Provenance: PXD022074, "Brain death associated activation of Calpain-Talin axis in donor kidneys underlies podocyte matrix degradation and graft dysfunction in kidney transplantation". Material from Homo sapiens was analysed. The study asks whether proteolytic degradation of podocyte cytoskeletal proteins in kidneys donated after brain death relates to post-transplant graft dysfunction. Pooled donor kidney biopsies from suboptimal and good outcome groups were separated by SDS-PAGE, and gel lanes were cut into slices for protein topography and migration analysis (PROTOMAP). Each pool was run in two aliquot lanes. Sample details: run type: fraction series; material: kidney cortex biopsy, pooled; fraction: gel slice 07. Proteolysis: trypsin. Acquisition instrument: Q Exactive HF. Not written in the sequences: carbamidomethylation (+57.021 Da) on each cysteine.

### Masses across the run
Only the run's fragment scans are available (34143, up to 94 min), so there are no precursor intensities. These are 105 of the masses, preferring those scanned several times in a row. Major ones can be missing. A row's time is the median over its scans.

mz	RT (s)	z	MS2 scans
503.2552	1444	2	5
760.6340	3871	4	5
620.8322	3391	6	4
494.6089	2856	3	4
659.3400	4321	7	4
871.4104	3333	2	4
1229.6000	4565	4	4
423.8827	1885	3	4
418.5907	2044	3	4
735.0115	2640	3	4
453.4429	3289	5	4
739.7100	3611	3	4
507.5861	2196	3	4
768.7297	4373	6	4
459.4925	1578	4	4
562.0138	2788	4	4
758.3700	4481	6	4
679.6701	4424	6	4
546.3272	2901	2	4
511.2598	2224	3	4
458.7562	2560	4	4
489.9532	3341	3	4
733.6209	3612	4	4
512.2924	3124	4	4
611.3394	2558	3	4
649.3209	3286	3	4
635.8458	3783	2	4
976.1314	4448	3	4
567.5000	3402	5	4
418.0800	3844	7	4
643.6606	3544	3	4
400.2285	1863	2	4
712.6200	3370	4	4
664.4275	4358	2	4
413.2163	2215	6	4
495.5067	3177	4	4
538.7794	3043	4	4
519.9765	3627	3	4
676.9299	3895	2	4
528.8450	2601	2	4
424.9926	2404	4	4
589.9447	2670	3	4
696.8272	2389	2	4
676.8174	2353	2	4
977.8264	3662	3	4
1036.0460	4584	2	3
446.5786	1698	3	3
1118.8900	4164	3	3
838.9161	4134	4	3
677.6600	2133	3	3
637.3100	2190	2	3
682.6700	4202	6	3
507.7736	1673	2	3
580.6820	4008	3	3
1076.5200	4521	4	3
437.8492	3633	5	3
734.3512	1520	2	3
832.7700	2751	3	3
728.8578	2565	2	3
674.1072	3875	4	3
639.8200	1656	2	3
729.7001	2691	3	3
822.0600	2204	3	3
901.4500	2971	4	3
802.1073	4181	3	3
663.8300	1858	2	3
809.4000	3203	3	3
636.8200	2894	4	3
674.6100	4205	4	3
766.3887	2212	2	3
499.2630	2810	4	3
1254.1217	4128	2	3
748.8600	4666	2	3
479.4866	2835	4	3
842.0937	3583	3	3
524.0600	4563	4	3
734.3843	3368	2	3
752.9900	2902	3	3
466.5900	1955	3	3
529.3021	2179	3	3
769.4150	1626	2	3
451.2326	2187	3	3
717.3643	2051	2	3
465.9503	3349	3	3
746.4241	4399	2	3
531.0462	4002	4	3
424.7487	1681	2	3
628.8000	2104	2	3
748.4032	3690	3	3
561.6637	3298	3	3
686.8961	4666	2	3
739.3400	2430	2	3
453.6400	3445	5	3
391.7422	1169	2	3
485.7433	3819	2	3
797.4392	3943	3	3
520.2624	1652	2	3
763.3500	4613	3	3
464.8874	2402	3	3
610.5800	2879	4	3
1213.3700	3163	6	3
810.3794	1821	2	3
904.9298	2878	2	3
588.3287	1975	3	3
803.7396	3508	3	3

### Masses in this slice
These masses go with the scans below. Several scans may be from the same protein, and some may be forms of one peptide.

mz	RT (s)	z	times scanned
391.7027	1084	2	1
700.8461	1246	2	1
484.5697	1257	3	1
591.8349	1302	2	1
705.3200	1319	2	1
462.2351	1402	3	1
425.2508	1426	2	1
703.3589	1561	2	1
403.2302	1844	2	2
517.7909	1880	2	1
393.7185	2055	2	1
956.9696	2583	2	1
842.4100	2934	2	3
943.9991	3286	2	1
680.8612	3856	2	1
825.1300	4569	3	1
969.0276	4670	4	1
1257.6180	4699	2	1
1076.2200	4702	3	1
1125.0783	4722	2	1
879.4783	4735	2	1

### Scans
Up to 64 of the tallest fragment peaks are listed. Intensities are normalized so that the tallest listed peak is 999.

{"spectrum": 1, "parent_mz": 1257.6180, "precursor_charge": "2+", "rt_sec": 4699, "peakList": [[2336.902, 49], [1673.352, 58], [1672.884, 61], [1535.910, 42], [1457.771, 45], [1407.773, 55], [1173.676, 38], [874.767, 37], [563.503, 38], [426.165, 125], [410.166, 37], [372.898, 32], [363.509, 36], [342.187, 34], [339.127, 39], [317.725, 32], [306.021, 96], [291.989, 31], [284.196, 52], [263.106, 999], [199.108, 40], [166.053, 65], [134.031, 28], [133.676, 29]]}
Putative peptide: FFDDPMLLELAKQDVVLNYPM(+15.99)
Match confidence: uncertain, 60%
Other contenders: other - uncertain, 40%
Protein: 116 kDa U5 small nuclear ribonucleoprotein component (EFTUD2, Q15029), if the peptide is right
Identified fragments:
166.053  y1
263.106  y2
426.165  y3
410.166  b3
199.108  y2-CH4SO
342.187  internal PML

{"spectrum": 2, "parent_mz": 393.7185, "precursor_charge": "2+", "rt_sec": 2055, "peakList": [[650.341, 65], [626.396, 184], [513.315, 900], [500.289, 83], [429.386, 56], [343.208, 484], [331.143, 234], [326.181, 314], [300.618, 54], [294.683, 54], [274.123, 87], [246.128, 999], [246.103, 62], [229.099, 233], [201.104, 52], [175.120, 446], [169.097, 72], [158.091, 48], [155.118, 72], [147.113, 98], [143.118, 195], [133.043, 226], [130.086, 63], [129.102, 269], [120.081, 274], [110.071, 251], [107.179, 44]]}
Putative peptide: CLGIPAR
Match confidence: secure, 98%
Protein: Coagulation factor XIII A chain (F13A1, P00488) (or a close relative)
Identified fragments:
175.120  y1
343.208  y3
513.315  y5
626.396  y6
274.123  b2
331.143  b3
158.091  y1-NH3
326.181  y3-NH3
133.043  a1
246.128  a2
169.097  internal PA

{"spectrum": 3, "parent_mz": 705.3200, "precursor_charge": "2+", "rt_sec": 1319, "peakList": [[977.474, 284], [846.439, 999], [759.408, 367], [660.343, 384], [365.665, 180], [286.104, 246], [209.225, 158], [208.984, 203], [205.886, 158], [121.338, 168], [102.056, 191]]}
Putative peptide: SSEEMSVENKNR
Match confidence: probable, 90%
Protein: Serine/threonine-protein phosphatase 4 regulatory subunit 1 (PPP4R1, Q8TF05)
Identified fragments:
660.343  y5
759.408  y6
846.439  y7
977.474  y8
286.104  b3-H2O
102.056  imm. E

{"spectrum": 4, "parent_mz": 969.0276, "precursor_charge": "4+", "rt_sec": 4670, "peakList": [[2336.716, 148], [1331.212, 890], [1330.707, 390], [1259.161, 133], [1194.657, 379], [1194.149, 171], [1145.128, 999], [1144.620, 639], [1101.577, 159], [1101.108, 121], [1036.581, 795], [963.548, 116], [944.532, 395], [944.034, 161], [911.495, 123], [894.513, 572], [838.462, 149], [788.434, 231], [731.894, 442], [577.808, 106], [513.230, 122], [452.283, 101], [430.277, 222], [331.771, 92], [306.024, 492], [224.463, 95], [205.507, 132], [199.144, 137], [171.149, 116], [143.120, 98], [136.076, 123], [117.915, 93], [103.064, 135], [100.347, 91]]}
Putative peptide: VVASLLTLMDGIGSEVSEGQVLVLGATNRPHALDAALR
Match confidence: probable, 90%
Protein: ATPase family gene 2 protein homolog A (AFG2A, Q8NB90)
Identified fragments:
430.277  y4
963.548  y9
731.894  y14^2
788.434  y15^2
894.513  y17^2
944.034  y18^2
1036.581  y20^2
1101.108  y21^2
1144.620  y22^2
1194.149  y23^2
1330.707  y26^2
199.144  b2
452.283  b5-H2O
171.149  a2
1145.128  y22^2 iso1
1194.657  y23^2 iso1
1331.212  y26^2 iso1

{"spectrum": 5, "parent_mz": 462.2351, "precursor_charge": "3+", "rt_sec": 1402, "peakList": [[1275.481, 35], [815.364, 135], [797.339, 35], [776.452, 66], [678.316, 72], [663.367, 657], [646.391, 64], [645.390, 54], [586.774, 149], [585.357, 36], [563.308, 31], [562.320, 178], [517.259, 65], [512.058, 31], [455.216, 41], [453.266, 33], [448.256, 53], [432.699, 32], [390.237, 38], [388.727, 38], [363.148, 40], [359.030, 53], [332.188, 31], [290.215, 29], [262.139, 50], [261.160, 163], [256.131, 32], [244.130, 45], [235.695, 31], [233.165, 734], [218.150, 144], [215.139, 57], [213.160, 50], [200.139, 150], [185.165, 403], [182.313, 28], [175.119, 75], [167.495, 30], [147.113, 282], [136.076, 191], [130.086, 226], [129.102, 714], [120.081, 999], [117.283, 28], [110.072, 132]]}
Putative peptide: VINDKHDDVMAK
Match confidence: secure, 99%
Protein: 26S proteasome non-ATPase regulatory subunit 1 (PSMD1, Q99460)
Identified fragments:
147.113  y1
218.150  y2
448.256  y4
678.316  y6
815.364  y7
586.774  y10^2
213.160  b2
129.102  y1-H2O
130.086  y1-NH3
200.139  y2-H2O
185.165  a2
110.072  imm. H

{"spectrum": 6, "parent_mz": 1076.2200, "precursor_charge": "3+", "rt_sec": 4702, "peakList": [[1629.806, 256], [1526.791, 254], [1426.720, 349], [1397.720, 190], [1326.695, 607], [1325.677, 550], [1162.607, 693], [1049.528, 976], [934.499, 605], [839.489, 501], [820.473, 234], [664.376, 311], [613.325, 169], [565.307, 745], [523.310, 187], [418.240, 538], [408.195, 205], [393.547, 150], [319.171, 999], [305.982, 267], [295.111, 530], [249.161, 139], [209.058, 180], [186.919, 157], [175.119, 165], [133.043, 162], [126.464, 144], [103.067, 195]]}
Putative peptide: DLRVELLGETSIAECLTYLDNGVVFVGSR via the M+1 peak
Match confidence: secure, 99%
Protein: DNA damage-binding protein 1 (DDB1, Q16531)
Identified fragments:
175.119  y1
319.171  y3
418.240  y4
565.307  y5
664.376  y6
820.473  y8
934.499  y9
1049.528  y10
1162.607  y11
1325.677  y12
1426.720  y13
613.325  b5
839.489  b7
1326.695  b12
1526.791  b14
133.043  imm. C(cam)

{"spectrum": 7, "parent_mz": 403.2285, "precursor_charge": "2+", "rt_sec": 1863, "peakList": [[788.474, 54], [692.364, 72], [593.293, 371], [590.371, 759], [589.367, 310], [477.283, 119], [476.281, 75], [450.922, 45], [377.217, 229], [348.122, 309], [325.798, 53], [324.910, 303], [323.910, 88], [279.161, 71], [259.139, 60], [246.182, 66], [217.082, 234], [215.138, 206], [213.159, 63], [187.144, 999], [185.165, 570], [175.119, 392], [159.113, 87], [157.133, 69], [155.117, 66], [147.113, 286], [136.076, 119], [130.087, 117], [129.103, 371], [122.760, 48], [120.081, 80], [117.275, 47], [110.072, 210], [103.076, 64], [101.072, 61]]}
Putative peptide: LVSEMVK
Match confidence: secure, 98%
Protein: Serine/threonine-protein phosphatase 4 regulatory subunit 1 (PPP4R1, Q8TF05)
Identified fragments:
147.113  y1
246.182  y2
377.217  y3
593.293  y5
692.364  y6
213.159  b2
129.103  y1-H2O
130.087  y1-NH3
185.165  a2
348.122  internal SEM

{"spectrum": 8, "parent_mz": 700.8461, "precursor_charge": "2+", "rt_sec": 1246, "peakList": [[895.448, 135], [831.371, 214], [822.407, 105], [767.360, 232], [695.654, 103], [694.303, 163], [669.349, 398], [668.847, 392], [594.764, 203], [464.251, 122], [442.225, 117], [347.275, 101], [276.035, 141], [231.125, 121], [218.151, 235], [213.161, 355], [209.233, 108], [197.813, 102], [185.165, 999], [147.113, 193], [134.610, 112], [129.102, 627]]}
Relative to scan 5, this peptide measures about 15.99 Da heavier. Shared peaks include scan 5's b2, y1 and y2. Shifted by that mass, divided by the ion's charge: scan 5's y4 to 464.251, y6 to 694.303, y7 to 831.371, y10^2 to 594.764.
Putative peptide: VINDKHDDVM(+15.99)AK
Match confidence: secure, 99%
Protein: 26S proteasome non-ATPase regulatory subunit 1 (PSMD1, Q99460)
Identified fragments:
147.113  y1
218.151  y2
464.251  y4
694.303  y6
831.371  y7
594.764  y10^2
213.161  b2
442.225  b4
822.407  b7
129.102  y1-H2O
767.360  y7-CH4SO
185.165  a2
668.847  precursor-CH4SO^2
669.349  precursor-CH4SO^2 iso1

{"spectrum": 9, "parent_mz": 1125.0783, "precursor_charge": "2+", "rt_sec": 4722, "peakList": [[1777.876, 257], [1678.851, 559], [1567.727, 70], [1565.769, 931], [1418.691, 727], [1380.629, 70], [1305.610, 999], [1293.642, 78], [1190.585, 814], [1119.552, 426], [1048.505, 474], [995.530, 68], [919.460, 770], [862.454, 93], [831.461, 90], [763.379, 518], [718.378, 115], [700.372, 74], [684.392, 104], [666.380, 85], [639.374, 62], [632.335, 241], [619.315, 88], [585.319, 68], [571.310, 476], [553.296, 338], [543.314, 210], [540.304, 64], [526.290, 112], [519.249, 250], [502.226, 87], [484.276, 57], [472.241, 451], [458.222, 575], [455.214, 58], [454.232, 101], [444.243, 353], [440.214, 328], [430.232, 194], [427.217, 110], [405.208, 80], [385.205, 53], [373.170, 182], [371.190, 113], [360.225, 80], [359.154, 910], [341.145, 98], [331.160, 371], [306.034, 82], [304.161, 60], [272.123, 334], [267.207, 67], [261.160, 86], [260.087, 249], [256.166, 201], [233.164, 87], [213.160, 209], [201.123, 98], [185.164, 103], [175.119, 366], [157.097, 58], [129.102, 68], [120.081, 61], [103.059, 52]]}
Putative peptide: ISDGVVLFIDAAEGVMLNTER
Match confidence: secure, 99%
Protein: 116 kDa U5 small nuclear ribonucleoprotein component (EFTUD2, Q15029)
Identified fragments:
175.119  y1
304.161  y2
405.208  y3
519.249  y4
632.335  y5
763.379  y6
862.454  y7
919.460  y8
1048.505  y9
1119.552  y10
1190.585  y11
1305.610  y12
1418.691  y13
1565.769  y14
1678.851  y15
201.123  b2
373.170  b4
472.241  b5
571.310  b6
684.392  b7
831.461  b8
502.226  y4-NH3
454.232  b5-H2O
553.296  b6-H2O
666.380  b7-H2O
444.243  a5
543.314  a6
129.102  internal GV-CO
157.097  internal GV
185.164  internal VL-CO
213.160  internal VL
233.164  internal LF-CO
256.166  internal GVV
260.087  internal SDG
261.160  internal LF
272.123  internal DGV
359.154  internal SDGV
360.225  internal VLF
371.190  internal DGVV
458.222  internal LNTE
120.081  imm. F

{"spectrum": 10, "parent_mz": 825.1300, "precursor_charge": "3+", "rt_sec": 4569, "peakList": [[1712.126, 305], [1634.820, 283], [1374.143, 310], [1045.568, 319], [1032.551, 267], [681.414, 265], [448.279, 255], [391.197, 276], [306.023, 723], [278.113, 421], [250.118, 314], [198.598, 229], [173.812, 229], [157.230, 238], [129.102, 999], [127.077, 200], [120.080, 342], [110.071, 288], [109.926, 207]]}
Putative peptide: NYLKEALVNIIAVHAEVFTISK via the M+1 peak
Match confidence: uncertain, 55%
Other contenders: NYLKEALVN(+0.98)IIAVHAEVFTISK - outside chance, 5%; other - uncertain, 40%
Protein: Exocyst complex component 2 (EXOC2, Q96KP1), if the peptide is right
Identified fragments for the leading candidate:
448.279  y4
278.113  b2
391.197  b3
1045.568  b9
129.102  y1-H2O
250.118  a2
110.071  imm. H
120.080  imm. F

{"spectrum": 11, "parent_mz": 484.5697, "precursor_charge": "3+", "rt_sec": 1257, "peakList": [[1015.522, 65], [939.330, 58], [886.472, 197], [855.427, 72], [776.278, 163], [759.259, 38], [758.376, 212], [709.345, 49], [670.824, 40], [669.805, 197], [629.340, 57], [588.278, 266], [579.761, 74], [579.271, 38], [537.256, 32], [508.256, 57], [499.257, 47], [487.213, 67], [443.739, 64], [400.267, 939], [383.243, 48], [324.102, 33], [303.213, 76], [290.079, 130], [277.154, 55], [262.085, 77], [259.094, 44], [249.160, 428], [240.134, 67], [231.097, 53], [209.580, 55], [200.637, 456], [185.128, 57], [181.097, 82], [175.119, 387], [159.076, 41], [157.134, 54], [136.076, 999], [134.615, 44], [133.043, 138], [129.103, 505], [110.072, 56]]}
Putative peptide: LYCEKENDPKR
Match confidence: secure, 99%
Protein: Isoleucine--tRNA ligase, mitochondrial (IARS2, Q9NSE4)
Identified fragments:
175.119  y1
303.213  y2
400.267  y3
200.637  y3^2
629.340  y5
758.376  y6
886.472  y7
443.739  y7^2
1015.522  y8
508.256  y8^2
588.278  y9^2
669.805  y10^2
277.154  b2
383.243  y3-NH3
499.257  y8-H2O^2
579.271  y9-H2O^2
579.761  y9-NH3^2
249.160  a2
262.085  internal CE-CO
290.079  internal CE
324.102  internal YC
487.213  internal KEND
133.043  imm. C(cam)
136.076  imm. Y

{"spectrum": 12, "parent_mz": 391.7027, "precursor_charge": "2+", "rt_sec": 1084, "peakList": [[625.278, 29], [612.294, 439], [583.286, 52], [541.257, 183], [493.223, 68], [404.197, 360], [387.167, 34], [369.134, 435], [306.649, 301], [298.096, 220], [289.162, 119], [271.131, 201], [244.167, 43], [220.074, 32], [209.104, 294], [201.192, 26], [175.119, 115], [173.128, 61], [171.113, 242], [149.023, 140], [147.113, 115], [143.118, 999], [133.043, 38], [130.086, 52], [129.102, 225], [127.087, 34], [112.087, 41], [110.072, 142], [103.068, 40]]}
Putative peptide: AVAHCPK
Match confidence: secure, 99%
Protein: Pre-mRNA-processing factor 6 (PRPF6, O94906)
Identified fragments:
147.113  y1
244.167  y2
404.197  y3
541.257  y4
271.131  y4^2
612.294  y5
306.649  y5^2
171.113  b2
129.102  y1-H2O
130.086  y1-NH3
387.167  y3-NH3
143.118  a2
209.104  internal AH
298.096  internal HC
369.134  internal AHC
110.072  imm. H
133.043  imm. C(cam)

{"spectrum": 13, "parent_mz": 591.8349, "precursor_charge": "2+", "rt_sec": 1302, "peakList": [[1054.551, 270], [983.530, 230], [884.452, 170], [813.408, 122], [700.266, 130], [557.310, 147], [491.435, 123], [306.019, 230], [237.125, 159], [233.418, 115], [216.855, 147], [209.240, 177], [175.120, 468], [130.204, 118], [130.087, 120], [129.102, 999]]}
Putative peptide: KAVAQQPEGVR
Match confidence: secure, 99%
Protein: Prominin-2 (PROM2, Q8N271)
Identified fragments:
175.120  y1
557.310  y5
813.408  y7
884.452  y8
983.530  y9
1054.551  y10

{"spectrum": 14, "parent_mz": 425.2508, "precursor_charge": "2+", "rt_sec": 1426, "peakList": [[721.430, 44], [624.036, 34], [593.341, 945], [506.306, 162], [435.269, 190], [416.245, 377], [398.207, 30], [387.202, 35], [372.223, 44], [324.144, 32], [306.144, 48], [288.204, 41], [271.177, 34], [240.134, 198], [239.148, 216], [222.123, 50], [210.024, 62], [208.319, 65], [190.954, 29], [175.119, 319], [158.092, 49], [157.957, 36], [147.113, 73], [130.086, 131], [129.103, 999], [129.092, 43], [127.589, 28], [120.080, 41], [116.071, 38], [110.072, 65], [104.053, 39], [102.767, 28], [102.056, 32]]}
Putative peptide: QKSAFIR
Match confidence: secure, 99%
Protein: Isoleucine--tRNA ligase, mitochondrial (IARS2, Q9NSE4)
Identified fragments:
175.119  y1
288.204  y2
435.269  y3
506.306  y4
593.341  y5
721.430  y6
158.092  y1-NH3
271.177  y2-NH3
239.148  b2-H2O
240.134  b2-NH3
398.207  b4-NH3
416.245  precursor-H2O^2
306.144  internal SAF
120.080  imm. F

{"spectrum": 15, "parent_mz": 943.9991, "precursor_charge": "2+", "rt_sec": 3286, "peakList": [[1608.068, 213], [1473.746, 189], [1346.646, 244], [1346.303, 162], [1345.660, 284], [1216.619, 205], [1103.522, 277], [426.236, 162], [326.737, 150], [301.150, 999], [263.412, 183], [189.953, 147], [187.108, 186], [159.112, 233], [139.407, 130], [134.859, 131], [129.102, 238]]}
Putative peptide: SVNIKEICWNLQNIR
Match confidence: probable, 90%
Protein: Serrate RNA effector molecule homolog (SRRT, Q9BXP5)
Identified fragments:
1103.522  y8
1216.619  y9
1345.660  y10
1473.746  y11
187.108  b2
301.150  b3
159.112  a2

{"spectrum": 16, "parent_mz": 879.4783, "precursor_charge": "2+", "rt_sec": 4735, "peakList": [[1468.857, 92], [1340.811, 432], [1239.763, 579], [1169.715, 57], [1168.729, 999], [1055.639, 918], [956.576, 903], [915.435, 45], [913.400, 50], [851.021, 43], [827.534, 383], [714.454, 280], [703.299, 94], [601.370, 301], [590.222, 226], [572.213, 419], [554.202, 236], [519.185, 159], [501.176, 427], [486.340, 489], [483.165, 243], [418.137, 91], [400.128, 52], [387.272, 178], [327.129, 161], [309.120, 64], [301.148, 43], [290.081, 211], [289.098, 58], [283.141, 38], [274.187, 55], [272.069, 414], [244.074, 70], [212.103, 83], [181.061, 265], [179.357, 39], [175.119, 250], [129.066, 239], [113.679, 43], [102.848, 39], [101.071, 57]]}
Putative peptide: (+42.01)-SCQTALVEILDVIVR
Match confidence: probable, 90%
Protein: Isoleucine--tRNA ligase, mitochondrial (IARS2, Q9NSE4)
Identified fragments:
175.119  y1
274.187  y2
387.272  y3
486.340  y4
601.370  y5
714.454  y6
827.534  y7
956.576  y8
1055.639  y9
1168.729  y10
1239.763  y11
1340.811  y12
1468.857  y13
290.081  b2
418.137  b3
519.185  b4
590.222  b5
703.299  b6
272.069  b2-H2O
400.128  b3-H2O
501.176  b4-H2O
572.213  b5-H2O
913.400  b8-H2O
283.141  internal QTA-H2O
289.098  internal CQ
301.148  internal QTA
101.071  imm. Q

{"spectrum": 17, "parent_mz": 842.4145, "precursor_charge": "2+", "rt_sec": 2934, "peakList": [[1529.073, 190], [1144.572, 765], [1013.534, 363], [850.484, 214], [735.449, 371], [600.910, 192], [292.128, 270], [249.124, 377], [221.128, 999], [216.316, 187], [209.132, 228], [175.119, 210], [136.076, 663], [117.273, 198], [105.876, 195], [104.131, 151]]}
Putative peptide: TFYQMYDKGLVYR
Match confidence: secure, 99%
Protein: Isoleucine--tRNA ligase, mitochondrial (IARS2, Q9NSE4)
Identified fragments:
175.119  y1
735.449  y6
850.484  y7
1013.534  y8
1144.572  y9
249.124  b2
221.128  a2
292.128  internal YQ
136.076  imm. Y

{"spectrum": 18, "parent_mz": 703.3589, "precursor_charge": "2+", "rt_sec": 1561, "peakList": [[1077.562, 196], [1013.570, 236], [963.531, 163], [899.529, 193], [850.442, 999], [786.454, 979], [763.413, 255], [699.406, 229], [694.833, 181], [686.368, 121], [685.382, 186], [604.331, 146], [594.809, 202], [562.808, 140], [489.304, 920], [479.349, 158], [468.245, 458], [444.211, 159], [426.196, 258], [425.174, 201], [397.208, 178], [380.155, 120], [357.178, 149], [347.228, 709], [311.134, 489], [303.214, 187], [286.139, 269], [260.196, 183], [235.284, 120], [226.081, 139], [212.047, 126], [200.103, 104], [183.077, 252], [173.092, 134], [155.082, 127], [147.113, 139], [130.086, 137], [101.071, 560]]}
Putative peptide: EAQNLSAM(+15.99)EIRK
Match confidence: secure, 99%
Protein: Isoleucine--tRNA ligase, mitochondrial (IARS2, Q9NSE4)
Identified fragments:
147.113  y1
303.214  y2
763.413  y6
850.442  y7
963.531  y8
1077.562  y9
130.086  y1-NH3
899.529  y8-CH4SO
1013.570  y9-CH4SO
594.809  y10-NH3^2
183.077  b2-H2O
311.134  b3-H2O
425.174  b4-H2O
173.092  a2
101.071  imm. Q

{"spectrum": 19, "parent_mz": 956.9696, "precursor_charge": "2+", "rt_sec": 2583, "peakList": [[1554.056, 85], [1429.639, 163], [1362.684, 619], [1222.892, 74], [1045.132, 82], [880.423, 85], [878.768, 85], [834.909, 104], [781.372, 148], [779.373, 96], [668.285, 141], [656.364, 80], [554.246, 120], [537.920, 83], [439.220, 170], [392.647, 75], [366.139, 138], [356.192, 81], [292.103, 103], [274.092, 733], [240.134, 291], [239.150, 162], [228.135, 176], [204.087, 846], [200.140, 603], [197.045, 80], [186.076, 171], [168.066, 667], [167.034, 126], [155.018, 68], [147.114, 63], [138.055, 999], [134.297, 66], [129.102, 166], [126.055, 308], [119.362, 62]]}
Putative peptide: NIQKGDYDVVINDYEK
Match confidence: secure, 99%
Protein: Exocyst complex component 2 (EXOC2, Q96KP1)
Identified fragments:
147.114  y1
439.220  y3
554.246  y4
668.285  y5
781.372  y6
1429.639  y12
779.373  y13^2
228.135  b2
356.192  b3
129.102  y1-H2O
200.140  a2

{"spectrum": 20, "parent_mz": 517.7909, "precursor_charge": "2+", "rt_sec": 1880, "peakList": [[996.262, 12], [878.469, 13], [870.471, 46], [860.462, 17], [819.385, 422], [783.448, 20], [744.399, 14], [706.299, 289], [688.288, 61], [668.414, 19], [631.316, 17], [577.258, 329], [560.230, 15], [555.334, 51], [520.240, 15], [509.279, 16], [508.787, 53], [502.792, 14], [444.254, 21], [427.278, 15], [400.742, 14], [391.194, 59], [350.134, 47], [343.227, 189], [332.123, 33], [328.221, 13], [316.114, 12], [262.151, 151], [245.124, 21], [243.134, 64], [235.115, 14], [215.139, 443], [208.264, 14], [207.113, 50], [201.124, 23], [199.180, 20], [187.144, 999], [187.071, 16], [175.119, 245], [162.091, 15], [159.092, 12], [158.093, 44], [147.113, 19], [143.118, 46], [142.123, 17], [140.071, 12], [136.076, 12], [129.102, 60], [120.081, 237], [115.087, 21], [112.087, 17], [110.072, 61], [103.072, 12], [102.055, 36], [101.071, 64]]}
Putative peptide: FSDIQIRR
Match confidence: favoured, 80%
Other contenders: TILPNPHSR - outside chance, 15%
Identified fragments for the leading candidate:
175.119  y1
343.227  y5^2
400.742  y6^2
444.254  y7^2
350.134  b3
860.462  b7
158.093  y1-NH3
427.278  y3-NH3
555.334  y4-NH3
668.414  y5-NH3
783.448  y6-NH3
870.471  y7-NH3
332.123  b3-H2O
207.113  a2
508.787  precursor-H2O^2
509.279  precursor-NH3^2
101.071  imm. Q
112.087  imm. R-NH3
120.081  imm. F

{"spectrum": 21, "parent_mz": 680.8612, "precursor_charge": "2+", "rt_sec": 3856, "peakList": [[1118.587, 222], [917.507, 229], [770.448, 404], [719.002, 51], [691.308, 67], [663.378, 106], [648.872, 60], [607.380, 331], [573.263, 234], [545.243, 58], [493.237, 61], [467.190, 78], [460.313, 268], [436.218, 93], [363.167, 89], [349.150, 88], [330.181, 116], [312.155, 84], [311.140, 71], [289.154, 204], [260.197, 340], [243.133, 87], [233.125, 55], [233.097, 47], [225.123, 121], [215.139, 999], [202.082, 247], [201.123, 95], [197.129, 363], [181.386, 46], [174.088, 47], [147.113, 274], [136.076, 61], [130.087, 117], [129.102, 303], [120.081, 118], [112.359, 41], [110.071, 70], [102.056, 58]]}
Putative peptide: ELSNFYFSIIK
Match confidence: secure, 99%
Protein: Isoleucine--tRNA ligase, mitochondrial (IARS2, Q9NSE4)
Identified fragments:
147.113  y1
260.197  y2
460.313  y4
607.380  y5
770.448  y6
917.507  y7
1118.587  y9
243.133  b2
129.102  y1-H2O
130.087  y1-NH3
225.123  b2-H2O
312.155  b3-H2O
573.263  b5-H2O
102.056  a1
215.139  a2
174.088  internal SN-CO
201.123  internal LS
202.082  internal SN
311.140  internal FY
349.150  internal SNF
545.243  internal FYFS
120.081  imm. F
136.076  imm. Y

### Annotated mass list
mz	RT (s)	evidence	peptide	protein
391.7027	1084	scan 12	AVAHCPK	PRPF6
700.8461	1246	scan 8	VINDKHDDVM(+15.99)AK	PSMD1
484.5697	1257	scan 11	LYCEKENDPKR	IARS2
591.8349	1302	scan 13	KAVAQQPEGVR	PROM2
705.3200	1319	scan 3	SSEEMSVENKNR	PPP4R1
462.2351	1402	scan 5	VINDKHDDVMAK	PSMD1
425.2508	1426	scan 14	QKSAFIR	IARS2
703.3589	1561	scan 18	EAQNLSAM(+15.99)EIRK	IARS2
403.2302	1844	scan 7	LVSEMVK	PPP4R1
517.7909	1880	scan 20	FSDIQIRR (uncertain)	-
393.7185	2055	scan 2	CLGIPAR	F13A1 (or a close relative)
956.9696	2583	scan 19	NIQKGDYDVVINDYEK	EXOC2
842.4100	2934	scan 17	TFYQMYDKGLVYR	IARS2
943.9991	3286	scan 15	SVNIKEICWNLQNIR	SRRT
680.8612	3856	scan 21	ELSNFYFSIIK	IARS2
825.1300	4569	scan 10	NYLKEALVNIIAVHAEVFTISK via the M+1 peak (uncertain)	EXOC2, if the peptide is right
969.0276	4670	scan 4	VVASLLTLMDGIGSEVSEGQVLVLGATNRPHALDAALR	AFG2A
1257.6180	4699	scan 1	FFDDPMLLELAKQDVVLNYPM(+15.99) (uncertain)	EFTUD2, if the peptide is right
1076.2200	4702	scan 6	DLRVELLGETSIAECLTYLDNGVVFVGSR via the M+1 peak	DDB1
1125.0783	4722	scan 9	ISDGVVLFIDAAEGVMLNTER	EFTUD2
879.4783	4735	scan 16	(+42.01)-SCQTALVEILDVIVR	IARS2

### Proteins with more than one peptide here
- Scans 3 and 7: 2 peptides of Serine/threonine-protein phosphatase 4 regulatory subunit 1 (PPP4R1, Q8TF05). These scans cover residues 338-349 and 804-810 of its 950 residues.
- Scans 11, 14, 16, 17, 18 and 21: 6 peptides of Isoleucine--tRNA ligase, mitochondrial (IARS2, Q9NSE4). These scans cover residues 171-182, 195-201, 226-238, 793-803, 806-816 and 818-832 of its 1012 residues.